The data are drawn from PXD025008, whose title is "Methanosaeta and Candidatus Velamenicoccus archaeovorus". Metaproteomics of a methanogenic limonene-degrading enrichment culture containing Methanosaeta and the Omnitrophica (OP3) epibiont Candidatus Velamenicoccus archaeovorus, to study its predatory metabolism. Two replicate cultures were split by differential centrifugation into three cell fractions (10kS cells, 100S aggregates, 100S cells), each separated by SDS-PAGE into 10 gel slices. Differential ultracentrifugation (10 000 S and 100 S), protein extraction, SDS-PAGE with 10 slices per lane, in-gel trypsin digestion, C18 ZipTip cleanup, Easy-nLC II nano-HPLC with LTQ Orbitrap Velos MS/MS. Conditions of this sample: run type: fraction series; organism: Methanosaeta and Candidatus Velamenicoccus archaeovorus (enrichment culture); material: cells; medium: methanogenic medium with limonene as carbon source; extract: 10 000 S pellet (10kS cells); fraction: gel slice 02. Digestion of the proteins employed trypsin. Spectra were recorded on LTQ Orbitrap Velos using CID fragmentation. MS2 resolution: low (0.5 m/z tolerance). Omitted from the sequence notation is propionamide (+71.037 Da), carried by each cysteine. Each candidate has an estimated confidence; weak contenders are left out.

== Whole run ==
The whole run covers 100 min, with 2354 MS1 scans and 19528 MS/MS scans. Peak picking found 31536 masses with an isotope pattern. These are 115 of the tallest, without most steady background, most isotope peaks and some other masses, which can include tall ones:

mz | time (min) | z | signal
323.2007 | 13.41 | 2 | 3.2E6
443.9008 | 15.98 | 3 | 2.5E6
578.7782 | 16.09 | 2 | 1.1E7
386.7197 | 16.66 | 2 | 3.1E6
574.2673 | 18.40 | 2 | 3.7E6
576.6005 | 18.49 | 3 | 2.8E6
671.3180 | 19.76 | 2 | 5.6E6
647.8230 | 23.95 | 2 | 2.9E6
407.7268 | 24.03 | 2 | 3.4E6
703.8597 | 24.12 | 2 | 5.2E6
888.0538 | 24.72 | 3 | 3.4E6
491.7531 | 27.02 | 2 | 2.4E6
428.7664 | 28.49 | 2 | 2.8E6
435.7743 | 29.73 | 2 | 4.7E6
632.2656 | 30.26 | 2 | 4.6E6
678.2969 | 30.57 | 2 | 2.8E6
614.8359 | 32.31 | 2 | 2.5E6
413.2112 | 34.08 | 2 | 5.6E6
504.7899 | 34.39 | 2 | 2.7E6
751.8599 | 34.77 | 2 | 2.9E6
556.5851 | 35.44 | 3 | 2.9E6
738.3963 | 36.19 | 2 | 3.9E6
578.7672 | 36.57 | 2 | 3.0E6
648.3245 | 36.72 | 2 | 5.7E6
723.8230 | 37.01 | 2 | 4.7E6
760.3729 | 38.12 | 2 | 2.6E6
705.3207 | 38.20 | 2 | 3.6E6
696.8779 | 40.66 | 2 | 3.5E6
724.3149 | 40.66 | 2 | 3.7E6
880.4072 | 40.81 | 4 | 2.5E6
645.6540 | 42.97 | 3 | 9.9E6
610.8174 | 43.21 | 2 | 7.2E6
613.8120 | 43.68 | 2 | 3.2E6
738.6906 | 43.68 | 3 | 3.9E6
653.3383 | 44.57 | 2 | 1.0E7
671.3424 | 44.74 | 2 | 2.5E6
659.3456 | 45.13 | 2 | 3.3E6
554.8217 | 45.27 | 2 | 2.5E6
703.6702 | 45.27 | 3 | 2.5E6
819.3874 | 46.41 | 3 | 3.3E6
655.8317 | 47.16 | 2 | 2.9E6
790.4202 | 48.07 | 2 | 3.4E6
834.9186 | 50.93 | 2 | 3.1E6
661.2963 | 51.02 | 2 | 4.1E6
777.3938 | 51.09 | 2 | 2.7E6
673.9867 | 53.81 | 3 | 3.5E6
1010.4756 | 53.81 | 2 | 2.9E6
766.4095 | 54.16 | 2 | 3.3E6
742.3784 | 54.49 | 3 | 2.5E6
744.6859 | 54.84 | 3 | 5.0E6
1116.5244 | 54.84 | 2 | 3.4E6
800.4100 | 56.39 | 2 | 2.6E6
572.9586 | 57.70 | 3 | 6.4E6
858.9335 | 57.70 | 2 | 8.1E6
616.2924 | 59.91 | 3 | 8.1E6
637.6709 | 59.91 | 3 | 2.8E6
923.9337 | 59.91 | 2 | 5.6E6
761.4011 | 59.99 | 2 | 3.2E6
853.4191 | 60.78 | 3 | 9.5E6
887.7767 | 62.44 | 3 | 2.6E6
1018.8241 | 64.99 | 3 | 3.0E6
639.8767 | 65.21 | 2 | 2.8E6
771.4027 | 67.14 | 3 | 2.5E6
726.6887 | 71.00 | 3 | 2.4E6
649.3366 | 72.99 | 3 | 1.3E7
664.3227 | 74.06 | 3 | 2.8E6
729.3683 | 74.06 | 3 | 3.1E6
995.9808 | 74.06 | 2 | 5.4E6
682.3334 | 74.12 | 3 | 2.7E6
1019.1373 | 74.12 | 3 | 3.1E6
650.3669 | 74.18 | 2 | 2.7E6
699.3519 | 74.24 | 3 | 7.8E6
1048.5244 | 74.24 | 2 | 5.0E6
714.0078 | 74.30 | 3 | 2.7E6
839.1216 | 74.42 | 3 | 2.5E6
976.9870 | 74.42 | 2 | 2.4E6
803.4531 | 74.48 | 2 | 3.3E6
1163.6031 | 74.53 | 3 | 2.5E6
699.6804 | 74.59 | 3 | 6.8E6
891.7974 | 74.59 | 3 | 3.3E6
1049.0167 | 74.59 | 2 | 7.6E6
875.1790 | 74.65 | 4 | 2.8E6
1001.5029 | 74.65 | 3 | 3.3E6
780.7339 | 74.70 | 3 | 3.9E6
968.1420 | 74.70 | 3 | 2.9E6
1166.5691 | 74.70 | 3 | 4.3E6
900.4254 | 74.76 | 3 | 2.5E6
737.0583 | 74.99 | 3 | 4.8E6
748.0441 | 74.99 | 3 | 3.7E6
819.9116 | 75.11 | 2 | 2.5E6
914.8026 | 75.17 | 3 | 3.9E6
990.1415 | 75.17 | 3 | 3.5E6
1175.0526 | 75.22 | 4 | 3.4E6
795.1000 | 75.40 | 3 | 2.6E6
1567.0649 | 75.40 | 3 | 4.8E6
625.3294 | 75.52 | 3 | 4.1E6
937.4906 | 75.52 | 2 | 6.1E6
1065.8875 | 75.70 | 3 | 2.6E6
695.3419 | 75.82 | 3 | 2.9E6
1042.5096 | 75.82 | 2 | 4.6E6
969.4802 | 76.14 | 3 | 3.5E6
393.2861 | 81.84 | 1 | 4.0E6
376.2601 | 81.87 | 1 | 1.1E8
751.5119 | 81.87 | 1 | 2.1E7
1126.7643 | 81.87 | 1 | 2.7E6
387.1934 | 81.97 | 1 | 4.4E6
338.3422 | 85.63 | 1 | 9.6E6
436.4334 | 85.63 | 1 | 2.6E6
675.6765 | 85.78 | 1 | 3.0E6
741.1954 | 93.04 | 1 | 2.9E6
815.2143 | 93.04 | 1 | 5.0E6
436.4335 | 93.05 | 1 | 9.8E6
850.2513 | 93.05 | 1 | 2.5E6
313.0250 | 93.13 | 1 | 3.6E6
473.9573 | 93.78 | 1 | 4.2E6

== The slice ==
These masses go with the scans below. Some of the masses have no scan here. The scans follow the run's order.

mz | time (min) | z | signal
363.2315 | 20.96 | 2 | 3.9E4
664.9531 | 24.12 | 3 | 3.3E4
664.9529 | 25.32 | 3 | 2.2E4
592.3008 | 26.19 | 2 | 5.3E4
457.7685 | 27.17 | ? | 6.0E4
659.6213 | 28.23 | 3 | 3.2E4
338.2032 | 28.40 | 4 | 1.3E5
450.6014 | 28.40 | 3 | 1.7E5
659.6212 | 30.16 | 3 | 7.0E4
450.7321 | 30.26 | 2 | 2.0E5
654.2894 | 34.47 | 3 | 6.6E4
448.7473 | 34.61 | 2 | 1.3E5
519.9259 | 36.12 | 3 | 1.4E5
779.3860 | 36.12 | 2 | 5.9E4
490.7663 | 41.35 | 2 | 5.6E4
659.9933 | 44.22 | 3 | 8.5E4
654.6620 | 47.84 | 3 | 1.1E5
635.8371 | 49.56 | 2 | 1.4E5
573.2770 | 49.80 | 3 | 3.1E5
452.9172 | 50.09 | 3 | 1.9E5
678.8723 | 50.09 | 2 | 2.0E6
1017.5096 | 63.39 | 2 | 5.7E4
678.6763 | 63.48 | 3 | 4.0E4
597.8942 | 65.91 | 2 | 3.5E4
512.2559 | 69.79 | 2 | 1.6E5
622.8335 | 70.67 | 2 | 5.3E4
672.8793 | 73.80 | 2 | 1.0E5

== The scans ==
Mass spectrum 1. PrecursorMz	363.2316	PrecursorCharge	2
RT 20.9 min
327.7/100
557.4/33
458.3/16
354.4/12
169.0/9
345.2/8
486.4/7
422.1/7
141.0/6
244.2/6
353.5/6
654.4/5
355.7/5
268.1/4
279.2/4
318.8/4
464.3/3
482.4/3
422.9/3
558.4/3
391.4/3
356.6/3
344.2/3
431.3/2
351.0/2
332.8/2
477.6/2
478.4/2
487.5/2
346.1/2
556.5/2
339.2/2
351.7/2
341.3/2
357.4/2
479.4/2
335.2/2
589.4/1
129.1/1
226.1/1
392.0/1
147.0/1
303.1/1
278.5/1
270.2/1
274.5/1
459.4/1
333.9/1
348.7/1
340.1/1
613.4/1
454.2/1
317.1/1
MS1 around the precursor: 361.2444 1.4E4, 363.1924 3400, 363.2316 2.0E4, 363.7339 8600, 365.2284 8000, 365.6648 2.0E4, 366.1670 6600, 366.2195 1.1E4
Sequences that fit:
- APVTIPK [99%]
Annotated peaks: a2 141.0, b2 169.0, y2 244.2, b3 268.1, y5(2+) 279.2, y6(2+) 327.7, parent-H2O(2+) 354.4, y4 458.3, y4 iso1 459.4, b5-H2O 464.3, b5 482.4, y5 557.4, y5 iso1 558.4, y6 654.4

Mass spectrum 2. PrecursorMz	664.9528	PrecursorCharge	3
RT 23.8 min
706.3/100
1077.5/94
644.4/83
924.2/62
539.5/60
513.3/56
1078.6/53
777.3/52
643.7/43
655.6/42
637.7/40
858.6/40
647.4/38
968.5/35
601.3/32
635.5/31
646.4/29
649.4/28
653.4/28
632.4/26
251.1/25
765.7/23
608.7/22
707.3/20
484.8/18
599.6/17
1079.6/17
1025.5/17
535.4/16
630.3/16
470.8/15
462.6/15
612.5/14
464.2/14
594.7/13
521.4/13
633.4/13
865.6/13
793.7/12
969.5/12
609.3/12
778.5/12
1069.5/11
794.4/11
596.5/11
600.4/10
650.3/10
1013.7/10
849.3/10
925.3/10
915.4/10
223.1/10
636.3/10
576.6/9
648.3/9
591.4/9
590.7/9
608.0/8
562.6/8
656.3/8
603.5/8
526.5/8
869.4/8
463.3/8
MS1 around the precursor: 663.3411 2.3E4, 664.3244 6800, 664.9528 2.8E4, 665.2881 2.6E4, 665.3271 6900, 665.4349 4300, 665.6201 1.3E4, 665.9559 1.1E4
Sequences that fit:
- TM(ox)RDEYGVTM(ox)AGGQGEMK [99%]
Annotated peaks: y4 464.2, b8(2+) 484.8, y10(2+) 513.3, b9-H2O(2+) 526.5, b9(2+) 535.4, y11(2+) 562.6, y12(2+) 591.4, b10(2+) 608.7, b11-H2O(2+) 635.5, b11(2+) 644.4, y6 649.4, y6 iso1 650.3, y7 706.3, y7 iso1 707.3, b14(2+) 765.7, y8 777.3, y8 iso1 778.5, b15(2+) 793.7, b16(2+) 858.6, b7 869.4, b17(2+) 924.2, b8 968.5, b8 iso1 969.5, y10 1025.5, b9 1069.5

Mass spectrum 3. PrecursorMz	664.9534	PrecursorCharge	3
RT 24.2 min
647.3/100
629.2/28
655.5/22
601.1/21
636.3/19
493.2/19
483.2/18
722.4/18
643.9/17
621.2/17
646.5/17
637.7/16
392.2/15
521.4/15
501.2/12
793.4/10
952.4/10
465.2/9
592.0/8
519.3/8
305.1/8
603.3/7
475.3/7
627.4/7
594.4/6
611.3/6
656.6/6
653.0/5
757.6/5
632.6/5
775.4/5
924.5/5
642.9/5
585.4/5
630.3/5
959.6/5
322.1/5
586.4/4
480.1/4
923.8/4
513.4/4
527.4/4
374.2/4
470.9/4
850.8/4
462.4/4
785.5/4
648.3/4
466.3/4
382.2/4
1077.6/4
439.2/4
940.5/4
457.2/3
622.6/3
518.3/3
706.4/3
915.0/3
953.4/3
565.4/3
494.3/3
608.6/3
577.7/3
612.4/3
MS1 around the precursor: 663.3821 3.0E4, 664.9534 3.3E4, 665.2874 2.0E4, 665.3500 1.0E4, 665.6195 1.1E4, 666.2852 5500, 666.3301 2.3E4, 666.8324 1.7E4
Sequences that fit:
- TMRDEYGVTM(ox)AGGQGEM(ox)K [95%]
Annotated peaks: y9(2+) 470.9, y10(2+) 521.4, b9(2+) 527.4, b10-H2O(2+) 592.0, b10(2+) 601.1, b11(2+) 636.3, y6-H2O 647.3, y7 722.4, b14(2+) 757.6, y8-H2O 775.4, y8 793.4, y9 940.5, b8 952.4, b8 iso1 953.4

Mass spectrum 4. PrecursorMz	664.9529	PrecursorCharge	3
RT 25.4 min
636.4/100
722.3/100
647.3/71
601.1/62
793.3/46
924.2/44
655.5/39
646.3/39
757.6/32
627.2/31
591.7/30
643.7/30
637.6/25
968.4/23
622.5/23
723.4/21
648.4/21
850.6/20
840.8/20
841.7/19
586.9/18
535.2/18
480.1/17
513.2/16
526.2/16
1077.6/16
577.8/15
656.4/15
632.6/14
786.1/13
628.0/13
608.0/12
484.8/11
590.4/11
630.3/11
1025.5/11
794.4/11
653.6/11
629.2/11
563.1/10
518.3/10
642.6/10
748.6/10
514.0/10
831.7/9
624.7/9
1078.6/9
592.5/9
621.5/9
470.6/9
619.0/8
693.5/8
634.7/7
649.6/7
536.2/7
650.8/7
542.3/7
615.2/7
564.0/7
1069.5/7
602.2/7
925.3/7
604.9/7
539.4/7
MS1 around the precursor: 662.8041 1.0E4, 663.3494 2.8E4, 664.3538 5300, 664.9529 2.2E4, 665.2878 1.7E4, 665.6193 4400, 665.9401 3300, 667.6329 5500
The same precursor as scan 2, but 2 min later. A modification may sit on another residue here, which would move the fragments between the two sites. Recurring here: that scan's b8, b8(2+), b9, b9(2+), y10, y10(2+) and y11(2+).
Sequences that fit:
- TM(ox)RDEYGVTMAGGQGEM(ox)K [99%]
Annotated peaks: y4 480.1, b8(2+) 484.8, y10(2+) 513.2, b9(2+) 535.2, y11(2+) 563.1, y12(2+) or b10-H2O(2+) 591.7, b10(2+) 601.1, y5 608.0, b11-H2O(2+) 627.2, b11(2+) 636.4, b13(2+) 693.5, y7 722.3, y7 iso1 723.4, b14(2+) 757.6, b15(2+) or y15-H2O(2+) 786.1, y8 793.3, y8 iso1 794.4, b16(2+) 850.6, y9 or b17(2+) 924.2, b8 968.4, y10 1025.5, b9 1069.5

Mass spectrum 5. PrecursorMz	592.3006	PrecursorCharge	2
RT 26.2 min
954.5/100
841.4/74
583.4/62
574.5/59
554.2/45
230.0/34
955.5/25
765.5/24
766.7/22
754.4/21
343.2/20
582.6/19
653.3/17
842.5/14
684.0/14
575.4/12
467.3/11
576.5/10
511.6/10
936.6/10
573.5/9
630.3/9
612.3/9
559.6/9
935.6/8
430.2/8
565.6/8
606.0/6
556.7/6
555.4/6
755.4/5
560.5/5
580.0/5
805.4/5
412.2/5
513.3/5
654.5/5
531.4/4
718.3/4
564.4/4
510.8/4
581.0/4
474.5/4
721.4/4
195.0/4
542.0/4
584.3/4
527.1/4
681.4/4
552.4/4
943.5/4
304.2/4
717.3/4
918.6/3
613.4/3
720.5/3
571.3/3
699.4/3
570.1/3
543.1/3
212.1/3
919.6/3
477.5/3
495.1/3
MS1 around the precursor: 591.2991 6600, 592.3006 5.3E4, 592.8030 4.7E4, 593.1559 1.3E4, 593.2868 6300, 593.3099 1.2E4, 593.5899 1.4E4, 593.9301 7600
Sequences that fit:
- TQLSTVSYER [99%]
Annotated peaks: b2-H2O 212.1, b2 230.0, y2 304.2, b3 343.2, b4-H2O 412.2, b4 430.2, y3 467.3, b5-H2O 513.3, y4 554.2, y4 iso1 555.4, parent-H2O(2+) 583.4, b6-H2O 612.3, b6 630.3, y5 653.3, y5 iso1 654.5, b7-H2O 699.4, b7 717.3, y6 754.4, y6 iso1 755.4, y7 841.4, y7 iso1 842.5, y8 954.5, y8 iso1 955.5

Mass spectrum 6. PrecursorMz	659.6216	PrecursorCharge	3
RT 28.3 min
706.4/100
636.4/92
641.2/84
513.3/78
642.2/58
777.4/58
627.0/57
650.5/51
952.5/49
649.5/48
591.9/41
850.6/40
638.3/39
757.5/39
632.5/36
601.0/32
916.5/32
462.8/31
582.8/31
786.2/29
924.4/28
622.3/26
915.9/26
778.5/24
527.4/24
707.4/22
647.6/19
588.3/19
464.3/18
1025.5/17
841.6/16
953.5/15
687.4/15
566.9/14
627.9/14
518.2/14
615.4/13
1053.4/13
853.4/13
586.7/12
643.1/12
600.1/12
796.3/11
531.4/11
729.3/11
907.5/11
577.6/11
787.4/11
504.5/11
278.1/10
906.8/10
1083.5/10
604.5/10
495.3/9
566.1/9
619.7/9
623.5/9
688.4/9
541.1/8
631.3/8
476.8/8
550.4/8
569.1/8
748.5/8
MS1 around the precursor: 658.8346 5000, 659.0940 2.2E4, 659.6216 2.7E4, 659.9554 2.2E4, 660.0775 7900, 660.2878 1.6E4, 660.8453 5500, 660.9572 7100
Compared with scan 2, this peptide measures about 15.99 Da lighter. Shared peaks include that scan's y4, y6, y7, y8, y10 and y10(2+). Shifted by that mass, divided by the ion's charge: scan 2's b7 to 853.4, b8 to 952.5, b8(2+) to 476.8, b9 to 1053.4, b9(2+) to 527.4.
Sequences that fit:
- TMRDEYGVTM(ox)AGGQGEMK [99%]
Annotated peaks: y2 278.1, y9(2+) 462.8, y4 464.3, b8(2+) 476.8, y10(2+) 513.3, b9(2+) 527.4, b10(2+) 601.0, b5-H2O 615.4, y6-H2O 631.3, b11(2+) 636.4, y6 649.5, y7 706.4, y7 iso1 707.4, b14-H2O(2+) 748.5, b14(2+) 757.5, y8 777.4, y8 iso1 778.5, b6 796.3, b16-H2O(2+) 841.6, b16(2+) 850.6, b7 853.4, b17(2+) 915.9, y9 924.4, b8 952.5, b8 iso1 953.5, y10 1025.5, b9 1053.4

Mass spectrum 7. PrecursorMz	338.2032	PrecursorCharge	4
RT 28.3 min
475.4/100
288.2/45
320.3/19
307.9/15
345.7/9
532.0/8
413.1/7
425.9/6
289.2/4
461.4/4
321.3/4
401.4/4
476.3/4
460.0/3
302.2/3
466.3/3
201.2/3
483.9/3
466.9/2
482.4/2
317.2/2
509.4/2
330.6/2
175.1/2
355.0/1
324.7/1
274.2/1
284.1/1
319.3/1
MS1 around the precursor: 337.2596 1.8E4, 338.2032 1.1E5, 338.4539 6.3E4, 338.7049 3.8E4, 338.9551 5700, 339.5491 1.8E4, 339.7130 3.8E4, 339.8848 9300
Sequences that fit:
- INDKHIEVIIR [98%]
Annotated peaks: y2 288.2, y3 401.4, b7(2+) 425.9, b8(2+) 475.4, y4-H2O 482.4, b9(2+) 532.0

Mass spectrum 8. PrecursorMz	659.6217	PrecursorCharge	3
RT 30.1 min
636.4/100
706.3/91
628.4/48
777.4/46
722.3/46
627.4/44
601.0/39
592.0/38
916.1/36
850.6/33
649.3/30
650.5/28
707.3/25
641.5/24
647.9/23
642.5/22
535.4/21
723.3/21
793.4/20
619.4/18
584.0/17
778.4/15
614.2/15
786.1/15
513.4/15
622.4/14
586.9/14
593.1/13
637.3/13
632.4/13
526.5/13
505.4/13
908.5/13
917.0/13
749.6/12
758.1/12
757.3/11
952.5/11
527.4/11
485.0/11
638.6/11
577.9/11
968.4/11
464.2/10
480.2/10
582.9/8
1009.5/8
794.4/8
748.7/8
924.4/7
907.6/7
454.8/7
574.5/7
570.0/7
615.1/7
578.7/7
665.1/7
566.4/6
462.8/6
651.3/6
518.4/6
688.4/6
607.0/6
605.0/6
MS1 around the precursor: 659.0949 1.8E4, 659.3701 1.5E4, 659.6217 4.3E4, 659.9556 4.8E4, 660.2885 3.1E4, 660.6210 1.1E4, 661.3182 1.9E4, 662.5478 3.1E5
The same precursor as scan 6, but 2 min later. A modification may sit on another residue here, which would move the fragments between the two sites. Recurring here: that scan's b10(2+), b11(2+), b14(2+), b16(2+), b17(2+), y4, y7 and y8.
Sequences that fit:
- TM(ox)RDEYGVTMAGGQGEMK [95%]
- TMRDEYGVTM(ox)AGGQGEMK [5%]
Annotated peaks, taking the likeliest candidate: y9(2+) 454.8, y4 464.2, b8(2+) 485.0, y10(2+) 505.4, b9(2+) 535.4, b10-H2O(2+) 592.0, b10(2+) 601.0, b11-H2O(2+) 627.4, b11(2+) 636.4, y6 or b5 649.3, y7-H2O 688.4, y7 706.3, y7 iso1 707.3, b14(2+) 757.3, y8 777.4, y8 iso1 778.4, b15(2+) 786.1, b16(2+) 850.6, y9 908.5, b17(2+) 916.1, b8 968.4, y10 1009.5

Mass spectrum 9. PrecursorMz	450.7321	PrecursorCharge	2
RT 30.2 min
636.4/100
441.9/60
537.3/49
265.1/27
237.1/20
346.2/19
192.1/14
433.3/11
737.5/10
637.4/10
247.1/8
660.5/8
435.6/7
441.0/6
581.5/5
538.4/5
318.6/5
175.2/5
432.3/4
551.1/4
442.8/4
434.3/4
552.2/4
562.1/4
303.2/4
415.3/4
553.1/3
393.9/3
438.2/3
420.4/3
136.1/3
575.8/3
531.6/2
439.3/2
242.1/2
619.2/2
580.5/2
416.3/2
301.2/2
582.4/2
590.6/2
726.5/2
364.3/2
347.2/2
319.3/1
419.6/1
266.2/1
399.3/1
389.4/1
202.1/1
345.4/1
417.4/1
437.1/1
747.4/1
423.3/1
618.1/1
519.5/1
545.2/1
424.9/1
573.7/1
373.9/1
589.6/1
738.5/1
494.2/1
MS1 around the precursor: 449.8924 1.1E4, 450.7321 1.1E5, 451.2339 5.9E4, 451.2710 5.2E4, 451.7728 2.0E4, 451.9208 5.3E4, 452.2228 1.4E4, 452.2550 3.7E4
Sequences that fit:
- YTVSFQR [98%]
Annotated peaks: y1 175.2, a2 237.1, b2-H2O 247.1, b2 265.1, y2 303.2, b3-H2O 346.2, y3-H2O 432.3, b4-H2O or y3-NH3 433.3, parent-H2O(2+) 441.9, y4 537.3, y4 iso1 538.4, y5 636.4, y5 iso1 637.4, y6 737.5, y6 iso1 738.5

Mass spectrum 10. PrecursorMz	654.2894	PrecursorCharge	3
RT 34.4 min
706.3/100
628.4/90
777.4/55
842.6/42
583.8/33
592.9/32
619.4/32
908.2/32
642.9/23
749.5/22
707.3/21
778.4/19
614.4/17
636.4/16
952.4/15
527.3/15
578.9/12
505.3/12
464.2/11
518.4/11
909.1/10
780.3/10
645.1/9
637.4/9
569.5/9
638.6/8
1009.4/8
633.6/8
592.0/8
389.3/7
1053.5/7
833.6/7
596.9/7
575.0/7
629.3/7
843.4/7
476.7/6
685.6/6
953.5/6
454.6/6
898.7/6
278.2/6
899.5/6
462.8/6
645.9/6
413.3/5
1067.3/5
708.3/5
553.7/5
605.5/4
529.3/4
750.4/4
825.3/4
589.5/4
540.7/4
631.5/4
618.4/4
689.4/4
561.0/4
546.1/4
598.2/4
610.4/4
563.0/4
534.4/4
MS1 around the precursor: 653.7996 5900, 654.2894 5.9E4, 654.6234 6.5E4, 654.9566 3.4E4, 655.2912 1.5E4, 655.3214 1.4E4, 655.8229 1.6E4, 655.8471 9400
Against scan 6, the neutral mass is about 16.00 Da lighter. Shared peaks include that scan's b8, b8(2+), b9, b9(2+), y2, y4, y7 and y8. Shifted by that mass, divided by the ion's charge: that scan's b10(2+) to 592.9, b11(2+) to 628.4, b14(2+) to 749.5, b16(2+) to 842.6, b17(2+) to 908.2.
Sequences that fit:
- TMRDEYGVTMAGGQGEMK [99%]
Annotated peaks: y2 278.2, y9(2+) 454.6, y4 464.2, b8(2+) 476.7, y10(2+) 505.3, b9-H2O(2+) 518.4, b9(2+) 527.3, b10(2+) 592.9, b11-H2O(2+) 619.4, b11(2+) 628.4, y7 706.3, y7 iso1 707.3, b14(2+) 749.5, y8 777.4, y8 iso1 778.4, b16(2+) 842.6, b17(2+) 908.2, b8 952.4, b8 iso1 953.5, y10 1009.4, b9 1053.5

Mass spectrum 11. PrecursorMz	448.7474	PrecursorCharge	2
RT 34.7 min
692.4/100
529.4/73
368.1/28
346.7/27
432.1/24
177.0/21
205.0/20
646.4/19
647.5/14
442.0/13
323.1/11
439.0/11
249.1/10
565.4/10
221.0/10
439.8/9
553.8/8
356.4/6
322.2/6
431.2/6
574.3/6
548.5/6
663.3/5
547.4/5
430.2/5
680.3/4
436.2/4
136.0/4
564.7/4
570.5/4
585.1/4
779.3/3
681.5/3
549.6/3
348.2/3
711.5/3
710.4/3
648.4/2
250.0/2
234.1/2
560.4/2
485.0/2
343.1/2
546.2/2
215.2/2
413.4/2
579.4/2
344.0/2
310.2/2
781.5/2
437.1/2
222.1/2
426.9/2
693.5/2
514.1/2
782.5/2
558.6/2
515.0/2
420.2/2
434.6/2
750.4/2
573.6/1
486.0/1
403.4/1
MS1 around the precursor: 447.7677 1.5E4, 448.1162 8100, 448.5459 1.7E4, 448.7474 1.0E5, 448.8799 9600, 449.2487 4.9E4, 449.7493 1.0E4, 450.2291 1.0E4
Sequences that fit:
- GFYPVVSK [99%]
Annotated peaks: Imm-Y 136.0, a2 177.0, b2 205.0, y2 234.1, y6(2+) 346.7, b3 368.1, y4 432.1, y5 529.4, b5-H2O 546.2, b6 663.3, y6 692.4, y6 iso1 693.5

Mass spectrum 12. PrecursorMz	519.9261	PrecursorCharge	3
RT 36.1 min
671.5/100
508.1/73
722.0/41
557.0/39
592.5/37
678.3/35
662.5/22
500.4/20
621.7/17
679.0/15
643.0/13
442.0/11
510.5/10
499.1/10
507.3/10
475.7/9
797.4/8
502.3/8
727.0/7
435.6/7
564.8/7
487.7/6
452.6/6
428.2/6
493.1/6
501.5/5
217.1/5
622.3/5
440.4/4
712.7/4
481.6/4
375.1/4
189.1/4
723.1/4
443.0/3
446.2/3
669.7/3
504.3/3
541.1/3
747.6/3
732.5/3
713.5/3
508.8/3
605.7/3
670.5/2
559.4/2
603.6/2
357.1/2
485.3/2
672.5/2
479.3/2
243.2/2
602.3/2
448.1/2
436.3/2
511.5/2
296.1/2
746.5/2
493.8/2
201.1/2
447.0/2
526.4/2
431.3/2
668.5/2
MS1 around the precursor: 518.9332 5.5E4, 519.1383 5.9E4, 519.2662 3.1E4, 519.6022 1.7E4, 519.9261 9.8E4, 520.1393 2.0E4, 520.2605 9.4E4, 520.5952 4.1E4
Sequences that fit:
- DTGTALEINAHPYR [99%]
Annotated peaks: a2 189.1, b2 217.1, b4-H2O 357.1, b4 375.1, b5-H2O 428.2, y12-H2O(3+) 442.0, b5 446.2, y8(2+) 500.4, y9(2+) 557.0, b6 559.4, y10(2+) 592.5, y11(2+) 643.0, y12-H2O(2+) 662.5, y12(2+) 671.5, y13(2+) 722.0

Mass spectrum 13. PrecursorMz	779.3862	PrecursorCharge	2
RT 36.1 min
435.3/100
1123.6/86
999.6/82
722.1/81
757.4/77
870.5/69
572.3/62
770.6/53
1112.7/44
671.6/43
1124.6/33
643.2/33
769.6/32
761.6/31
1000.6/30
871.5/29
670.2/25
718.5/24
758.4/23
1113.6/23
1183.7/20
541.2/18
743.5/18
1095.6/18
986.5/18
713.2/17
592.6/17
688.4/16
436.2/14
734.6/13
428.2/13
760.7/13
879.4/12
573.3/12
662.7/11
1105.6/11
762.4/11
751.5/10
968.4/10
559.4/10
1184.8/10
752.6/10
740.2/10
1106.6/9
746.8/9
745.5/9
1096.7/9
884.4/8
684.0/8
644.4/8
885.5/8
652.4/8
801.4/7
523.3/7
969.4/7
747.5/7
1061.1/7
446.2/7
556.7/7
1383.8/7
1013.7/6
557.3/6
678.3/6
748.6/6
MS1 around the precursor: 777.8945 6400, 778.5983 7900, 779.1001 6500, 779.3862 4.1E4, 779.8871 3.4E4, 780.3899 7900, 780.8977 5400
The same neutral mass as scan 12, in a different charge state and at about the same time. The peaks in common include that scan's b5, b6, y10(2+), y12(2+) and y13(2+).
Sequences that fit:
- DTGTALEINAHPYR [99%]
Annotated peaks: b5-H2O 428.2, y3 435.3, y3 iso1 436.2, b5 446.2, b6-H2O 541.2, b6 559.4, y4 572.3, y4 iso1 573.3, y10(2+) 592.6, y5 or y11(2+) 643.2, y12(2+) 671.6, b7 688.4, y13(2+) 722.1, y6 757.4, y6 iso1 758.4, parent-H2O(2+) 770.6, b8 801.4, y7 870.5, y7 iso1 871.5, b10-H2O 968.4, b10 986.5, y8 999.6, y8 iso1 1000.6, y9-NH3 or a11 1095.6, b11-H2O 1105.6, b11-H2O iso1 1106.6, y9 1112.7, y9 iso1 1113.6, b11 1123.6, b11 iso1 1124.6, y10 1183.7, y10 iso1 1184.8, b13 1383.8

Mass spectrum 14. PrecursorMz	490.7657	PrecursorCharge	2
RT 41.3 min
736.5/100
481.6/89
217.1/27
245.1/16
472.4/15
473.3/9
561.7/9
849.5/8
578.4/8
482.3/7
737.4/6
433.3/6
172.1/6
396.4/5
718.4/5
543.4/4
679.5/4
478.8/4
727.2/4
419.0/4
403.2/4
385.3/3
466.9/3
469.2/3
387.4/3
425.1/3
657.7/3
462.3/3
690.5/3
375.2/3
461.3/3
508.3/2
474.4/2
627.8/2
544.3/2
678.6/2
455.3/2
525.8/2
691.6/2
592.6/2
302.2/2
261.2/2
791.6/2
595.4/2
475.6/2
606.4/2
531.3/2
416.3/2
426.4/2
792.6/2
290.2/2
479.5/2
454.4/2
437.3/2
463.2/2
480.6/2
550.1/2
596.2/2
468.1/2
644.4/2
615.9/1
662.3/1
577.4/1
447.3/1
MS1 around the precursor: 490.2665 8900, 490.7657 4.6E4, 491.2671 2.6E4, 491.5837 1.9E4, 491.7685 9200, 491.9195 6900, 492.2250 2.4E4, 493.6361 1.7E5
Sequences that fit:
- MIGTGFIGGK [95%]
Annotated peaks: a2 217.1, b2 245.1, a4 375.2, b4-H2O 385.3, b4 403.2, parent-H2O(2+) 481.6, y6 578.4, y7 679.5, y8-H2O 718.4, y8 736.5, y8 iso1 737.4, y9 849.5

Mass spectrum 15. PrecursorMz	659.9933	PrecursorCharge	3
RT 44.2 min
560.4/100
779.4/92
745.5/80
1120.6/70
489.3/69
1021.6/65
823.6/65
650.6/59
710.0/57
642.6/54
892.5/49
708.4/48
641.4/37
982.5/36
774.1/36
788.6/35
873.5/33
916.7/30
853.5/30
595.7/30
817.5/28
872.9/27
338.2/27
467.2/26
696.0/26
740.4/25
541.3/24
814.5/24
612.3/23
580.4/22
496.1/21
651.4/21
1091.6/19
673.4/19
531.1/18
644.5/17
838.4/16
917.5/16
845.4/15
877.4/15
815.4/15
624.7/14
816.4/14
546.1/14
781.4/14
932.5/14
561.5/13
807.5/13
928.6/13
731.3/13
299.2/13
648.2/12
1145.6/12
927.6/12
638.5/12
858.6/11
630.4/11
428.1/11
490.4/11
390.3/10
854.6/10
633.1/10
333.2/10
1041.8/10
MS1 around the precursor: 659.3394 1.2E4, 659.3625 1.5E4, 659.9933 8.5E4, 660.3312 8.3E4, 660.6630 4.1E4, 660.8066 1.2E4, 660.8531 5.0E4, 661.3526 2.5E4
Sequences that fit:
- AM(ox)LKEEVDEEDIAGVVSK [99%]
Annotated peaks: y3 333.2, y5 489.3, y5 iso1 490.4, y6 560.4, y6 iso1 561.5, b10(2+) 595.7, b11-H2O(2+) 644.5, y7 673.4, b12(2+) 710.0, b13(2+) 745.5, b14(2+) 774.1, y8 788.6, b7 817.5, b15(2+) 823.6, b16(2+) 872.9, b17(2+) 916.7, b8 932.5

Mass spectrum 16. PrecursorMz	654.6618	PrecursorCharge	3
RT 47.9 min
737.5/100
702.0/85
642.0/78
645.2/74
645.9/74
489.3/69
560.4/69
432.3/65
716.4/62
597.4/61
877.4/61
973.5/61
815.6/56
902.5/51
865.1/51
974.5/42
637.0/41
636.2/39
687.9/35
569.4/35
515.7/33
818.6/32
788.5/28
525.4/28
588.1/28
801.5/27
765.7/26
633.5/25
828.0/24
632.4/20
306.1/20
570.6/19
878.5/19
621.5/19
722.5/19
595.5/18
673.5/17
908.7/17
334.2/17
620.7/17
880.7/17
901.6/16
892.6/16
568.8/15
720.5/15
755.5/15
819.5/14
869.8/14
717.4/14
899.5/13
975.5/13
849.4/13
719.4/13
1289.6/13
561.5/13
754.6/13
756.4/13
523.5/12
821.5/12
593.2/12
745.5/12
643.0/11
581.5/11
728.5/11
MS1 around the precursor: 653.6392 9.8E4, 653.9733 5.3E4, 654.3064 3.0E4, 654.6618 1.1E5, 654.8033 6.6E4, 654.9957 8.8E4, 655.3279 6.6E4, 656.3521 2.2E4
Compared with scan 15, the neutral mass is about 15.99 Da lighter. Shared peaks include that scan's y5, y6, y7 and y8. Shifted by that mass, divided by the ion's charge: scan 15's b7 to 801.5, b10(2+) to 588.1, b12(2+) to 702.0, b13(2+) to 737.5, b15(2+) to 815.6.
Sequences that fit:
- AMLKEEVDEEDIAGVVSK [99%]
Annotated peaks: y4 432.3, y5 489.3, b9(2+) 523.5, y6 560.4, y6 iso1 561.5, y11(2+) 581.5, b10(2+) 588.1, b11(2+) 645.2, y7 673.5, b12(2+) 702.0, b13-H2O(2+) 728.5, b13(2+) 737.5, y8 788.5, b7 801.5, b15(2+) 815.6, b16(2+) 865.1, y16(2+) 880.7, b17(2+) 908.7, b11 1289.6

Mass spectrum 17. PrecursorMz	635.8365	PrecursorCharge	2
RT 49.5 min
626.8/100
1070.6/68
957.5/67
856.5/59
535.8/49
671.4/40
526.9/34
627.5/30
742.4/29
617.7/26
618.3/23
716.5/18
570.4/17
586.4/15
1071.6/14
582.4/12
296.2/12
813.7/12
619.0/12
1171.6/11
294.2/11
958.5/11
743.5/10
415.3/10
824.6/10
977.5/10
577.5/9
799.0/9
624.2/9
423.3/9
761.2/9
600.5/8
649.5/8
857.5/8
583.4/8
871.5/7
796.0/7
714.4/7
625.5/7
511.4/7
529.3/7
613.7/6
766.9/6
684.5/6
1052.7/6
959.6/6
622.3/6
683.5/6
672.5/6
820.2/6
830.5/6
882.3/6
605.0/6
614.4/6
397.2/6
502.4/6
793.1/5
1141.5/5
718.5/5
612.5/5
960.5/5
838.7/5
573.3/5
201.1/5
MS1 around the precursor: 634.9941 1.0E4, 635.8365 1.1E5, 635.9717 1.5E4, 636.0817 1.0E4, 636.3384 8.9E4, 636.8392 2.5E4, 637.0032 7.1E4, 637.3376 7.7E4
Sequences that fit:
- VTLTNATFEFK [99%]
Annotated peaks: b2 201.1, y2 294.2, b3-H2O 296.2, b4-H2O 397.2, b4 415.3, y3 423.3, b5-H2O 511.4, y9-H2O(2+) 526.9, b5 529.3, y9(2+) 535.8, y4 570.4, y10-H2O(2+) 577.5, b6-H2O 582.4, y10(2+) 586.4, b6 600.5, parent-H2O(2+) 626.8, y5 671.4, y5 iso1 672.5, b7-H2O 683.5, b7-NH3 684.5, y6 742.4, y6 iso1 743.5, b8-H2O 830.5, y7 856.5, y7 iso1 857.5, y8 957.5, y8 iso1 958.5, b9 977.5, y9-H2O 1052.7, y9 1070.6, y9 iso1 1071.6, y10 1171.6

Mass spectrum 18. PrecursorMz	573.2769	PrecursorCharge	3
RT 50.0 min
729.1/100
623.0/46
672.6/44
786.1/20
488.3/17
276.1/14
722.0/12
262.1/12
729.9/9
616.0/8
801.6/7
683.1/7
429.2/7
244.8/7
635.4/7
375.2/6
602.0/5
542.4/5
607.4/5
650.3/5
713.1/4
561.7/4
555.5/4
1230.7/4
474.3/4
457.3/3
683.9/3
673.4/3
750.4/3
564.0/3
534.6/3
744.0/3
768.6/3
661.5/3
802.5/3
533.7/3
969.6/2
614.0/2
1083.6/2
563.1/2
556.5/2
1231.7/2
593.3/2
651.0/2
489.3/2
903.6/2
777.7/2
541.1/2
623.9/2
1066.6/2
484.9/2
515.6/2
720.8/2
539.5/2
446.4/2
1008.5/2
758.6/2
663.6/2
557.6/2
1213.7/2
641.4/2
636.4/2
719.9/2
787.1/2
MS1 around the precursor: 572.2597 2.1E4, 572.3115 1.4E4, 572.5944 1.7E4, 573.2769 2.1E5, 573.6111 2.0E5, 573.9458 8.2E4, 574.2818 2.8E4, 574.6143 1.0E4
Sequences that fit:
- FNLVVHEEDFPDTR [99%]
Annotated peaks: y4(2+) 244.8, b2 262.1, y2 276.1, b3 375.2, b4-NH3 457.3, b4 474.3, y4 488.3, y4 iso1 489.3, b9(2+) 542.4, b10(2+) 616.0, y10(2+) 623.0, y5 635.4, y5 iso1 636.4, y11(2+) 672.6, b12(2+) 722.0, y12(2+) 729.1, y6 750.4, y13(2+) 786.1, y8 1008.5, b9 1083.6, b10 1230.7, b10 iso1 1231.7

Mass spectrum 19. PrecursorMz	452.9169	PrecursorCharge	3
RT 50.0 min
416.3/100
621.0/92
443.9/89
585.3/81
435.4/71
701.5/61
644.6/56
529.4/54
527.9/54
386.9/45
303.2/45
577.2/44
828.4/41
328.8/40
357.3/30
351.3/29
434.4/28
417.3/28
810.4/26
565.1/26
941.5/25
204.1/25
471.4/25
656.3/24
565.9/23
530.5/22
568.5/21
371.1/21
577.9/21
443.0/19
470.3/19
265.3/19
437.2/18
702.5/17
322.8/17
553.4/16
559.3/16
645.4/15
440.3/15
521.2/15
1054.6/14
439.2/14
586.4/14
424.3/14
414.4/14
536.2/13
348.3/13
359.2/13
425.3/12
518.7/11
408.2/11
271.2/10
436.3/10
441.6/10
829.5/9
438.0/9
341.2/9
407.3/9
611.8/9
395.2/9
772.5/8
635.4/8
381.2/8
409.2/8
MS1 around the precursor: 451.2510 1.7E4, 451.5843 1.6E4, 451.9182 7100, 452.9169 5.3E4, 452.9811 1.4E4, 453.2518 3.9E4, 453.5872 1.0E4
Sequences that fit:
- IGAEVDAGDILVGK [99%]
Annotated peaks: y2 204.1, y5(2+) 265.3, y3 303.2, y6(2+) 322.8, b7(2+) 328.8, b8-H2O(2+) 348.3, y7(2+) 351.3, b8(2+) 357.3, b4 371.1, y8(2+) 386.9, y4 416.3, y4 iso1 417.3, b5 470.3, b10(2+) 471.4, b11(2+) 527.9, y5 529.4, y5 iso1 530.5, b12-H2O(2+) 568.5, b12(2+) 577.2, b6 585.3, b6 iso1 586.4, y6 644.6, b7 656.3, y7 701.5, y7 iso1 702.5, y8 772.5, b9-H2O 810.4, b9 828.4, b9 iso1 829.5, b10 941.5, b11 1054.6

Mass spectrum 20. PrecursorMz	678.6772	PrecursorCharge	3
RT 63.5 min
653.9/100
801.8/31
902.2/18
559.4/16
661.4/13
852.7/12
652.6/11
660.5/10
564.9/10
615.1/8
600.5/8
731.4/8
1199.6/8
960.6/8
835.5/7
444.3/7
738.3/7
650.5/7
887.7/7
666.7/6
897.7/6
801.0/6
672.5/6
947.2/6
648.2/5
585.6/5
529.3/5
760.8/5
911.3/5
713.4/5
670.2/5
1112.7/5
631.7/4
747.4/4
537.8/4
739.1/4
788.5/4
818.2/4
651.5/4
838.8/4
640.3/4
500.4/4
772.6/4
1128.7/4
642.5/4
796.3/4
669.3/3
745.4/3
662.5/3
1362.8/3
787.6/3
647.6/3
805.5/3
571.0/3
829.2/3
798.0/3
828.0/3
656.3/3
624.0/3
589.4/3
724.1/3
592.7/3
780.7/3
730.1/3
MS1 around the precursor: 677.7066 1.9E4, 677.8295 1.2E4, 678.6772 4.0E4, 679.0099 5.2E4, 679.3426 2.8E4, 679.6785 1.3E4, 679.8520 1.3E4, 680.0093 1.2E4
Sequences that fit:
- TGTVTEAAGGDPAAYLDLVRG [99%]
Annotated peaks: y4 444.3, y5 559.4, b13(2+) 564.9, b6 589.4, y12(2+) 624.0, y13(2+) 652.6, b7 660.5, y6 672.5, b8 731.4, b9 788.5, y7 835.5, b18(2+) 852.7, b19(2+) 902.2, b13 1128.7, b14 1199.6, b15 1362.8

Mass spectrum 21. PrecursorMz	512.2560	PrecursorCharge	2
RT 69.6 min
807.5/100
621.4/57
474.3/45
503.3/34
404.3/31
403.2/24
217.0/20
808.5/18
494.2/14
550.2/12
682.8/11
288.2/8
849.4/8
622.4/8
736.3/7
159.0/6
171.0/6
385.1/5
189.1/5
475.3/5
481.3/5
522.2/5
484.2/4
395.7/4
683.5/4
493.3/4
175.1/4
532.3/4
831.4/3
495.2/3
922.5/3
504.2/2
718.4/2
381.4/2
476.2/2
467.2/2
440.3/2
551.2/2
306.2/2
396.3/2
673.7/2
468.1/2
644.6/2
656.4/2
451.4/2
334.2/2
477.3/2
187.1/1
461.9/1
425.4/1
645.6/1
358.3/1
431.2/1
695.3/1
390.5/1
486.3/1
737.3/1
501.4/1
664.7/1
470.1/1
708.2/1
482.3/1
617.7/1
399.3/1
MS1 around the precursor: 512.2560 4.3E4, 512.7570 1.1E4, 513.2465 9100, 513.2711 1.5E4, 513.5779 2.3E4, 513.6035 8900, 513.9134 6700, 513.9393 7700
Sequences that fit:
- TDWFWLR [99%]
Annotated peaks: Imm-W 159.0, y1 175.1, a2 189.1, b2 217.0, y2 288.2, b3-H2O 385.1, b3 403.2, y5(2+) 404.3, y3 474.3, y3 iso1 475.3, parent-H2O(2+) 503.3, a4 522.2, b4-H2O 532.3, b4 550.2, b4 iso1 551.2, y4 621.4, y4 iso1 622.4, b5-H2O 718.4, b5 736.3, b5 iso1 737.3, y5 807.5, y5 iso1 808.5, b6-H2O 831.4, b6 849.4, y6 922.5

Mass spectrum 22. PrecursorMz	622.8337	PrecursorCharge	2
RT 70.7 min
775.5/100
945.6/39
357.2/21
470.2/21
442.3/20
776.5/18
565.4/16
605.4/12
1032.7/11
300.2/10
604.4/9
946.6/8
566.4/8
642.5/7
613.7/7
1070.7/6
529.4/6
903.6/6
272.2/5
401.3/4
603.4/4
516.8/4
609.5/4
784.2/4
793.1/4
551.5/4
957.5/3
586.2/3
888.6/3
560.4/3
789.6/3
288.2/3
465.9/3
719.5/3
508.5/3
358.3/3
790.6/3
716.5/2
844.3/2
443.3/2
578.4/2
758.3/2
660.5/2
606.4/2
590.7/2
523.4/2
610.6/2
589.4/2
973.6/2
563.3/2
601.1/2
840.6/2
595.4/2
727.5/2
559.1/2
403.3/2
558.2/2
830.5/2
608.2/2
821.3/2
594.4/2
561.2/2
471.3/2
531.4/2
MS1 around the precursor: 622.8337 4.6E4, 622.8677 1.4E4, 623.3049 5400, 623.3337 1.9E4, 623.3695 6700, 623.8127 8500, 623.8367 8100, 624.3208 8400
Sequences that fit:
- LWGLPFQMRP [99%]
Annotated peaks: b2 300.2, b3 357.2, b3 iso1 358.3, y3 403.3, a4 442.3, b4 470.2, b4 iso1 471.3, b9(2+) 565.4, y6-NH3 758.3, y6 775.5, y6 iso1 776.5, y7 888.6, y8 945.6, y8 iso1 946.6

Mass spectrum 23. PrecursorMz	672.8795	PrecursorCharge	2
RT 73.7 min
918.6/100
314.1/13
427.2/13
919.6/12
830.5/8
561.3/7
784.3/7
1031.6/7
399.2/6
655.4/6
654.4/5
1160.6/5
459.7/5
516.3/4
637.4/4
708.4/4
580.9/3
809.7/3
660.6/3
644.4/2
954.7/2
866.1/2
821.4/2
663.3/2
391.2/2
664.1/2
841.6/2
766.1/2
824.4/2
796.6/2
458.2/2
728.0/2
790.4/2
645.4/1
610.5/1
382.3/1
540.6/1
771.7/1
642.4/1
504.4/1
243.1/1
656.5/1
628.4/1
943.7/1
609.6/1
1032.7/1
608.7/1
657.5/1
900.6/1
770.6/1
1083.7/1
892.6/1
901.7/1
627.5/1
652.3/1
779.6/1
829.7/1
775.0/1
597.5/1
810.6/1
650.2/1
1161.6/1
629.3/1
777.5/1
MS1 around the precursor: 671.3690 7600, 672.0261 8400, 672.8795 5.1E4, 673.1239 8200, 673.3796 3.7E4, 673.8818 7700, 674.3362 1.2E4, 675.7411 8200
Sequences that fit:
- ALEIPLFGLESR [99%]
Annotated peaks: b3 314.1, a4 399.2, b4 427.2, y8(2+) 459.7, y9(2+) 516.3, y5 561.3, y10(2+) 580.9, b6 637.4, y6 708.4, b7 784.3, y8 918.6, y8 iso1 919.6, b9 954.7, y9 1031.6, y9 iso1 1032.7, y10 1160.6, y10 iso1 1161.6

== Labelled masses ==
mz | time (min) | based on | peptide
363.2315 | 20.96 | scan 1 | APVTIPK
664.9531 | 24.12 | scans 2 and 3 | TM(ox)RDEYGVTM(ox)AGGQGEMK
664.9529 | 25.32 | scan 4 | TM(ox)RDEYGVTMAGGQGEM(ox)K
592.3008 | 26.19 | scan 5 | TQLSTVSYER
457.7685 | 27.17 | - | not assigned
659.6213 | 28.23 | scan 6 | TMRDEYGVTM(ox)AGGQGEMK
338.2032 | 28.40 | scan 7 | INDKHIEVIIR
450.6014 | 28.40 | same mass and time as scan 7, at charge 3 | INDKHIEVIIR
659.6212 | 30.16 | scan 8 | TM(ox)RDEYGVTMAGGQGEMK (site uncertain)
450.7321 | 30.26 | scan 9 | YTVSFQR
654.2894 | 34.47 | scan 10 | TMRDEYGVTMAGGQGEMK
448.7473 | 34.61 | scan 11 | GFYPVVSK
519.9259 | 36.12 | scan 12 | DTGTALEINAHPYR
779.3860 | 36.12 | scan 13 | DTGTALEINAHPYR
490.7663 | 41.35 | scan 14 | MIGTGFIGGK
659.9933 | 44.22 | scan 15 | AM(ox)LKEEVDEEDIAGVVSK
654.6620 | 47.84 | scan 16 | AMLKEEVDEEDIAGVVSK
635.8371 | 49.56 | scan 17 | VTLTNATFEFK
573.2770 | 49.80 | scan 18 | FNLVVHEEDFPDTR
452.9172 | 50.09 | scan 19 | IGAEVDAGDILVGK
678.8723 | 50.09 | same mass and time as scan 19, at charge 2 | IGAEVDAGDILVGK
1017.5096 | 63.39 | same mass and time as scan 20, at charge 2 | TGTVTEAAGGDPAAYLDLVRG
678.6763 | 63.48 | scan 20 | TGTVTEAAGGDPAAYLDLVRG
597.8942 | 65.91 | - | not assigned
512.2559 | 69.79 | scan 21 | TDWFWLR
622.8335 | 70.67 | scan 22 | LWGLPFQMRP
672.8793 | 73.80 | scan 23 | ALEIPLFGLESR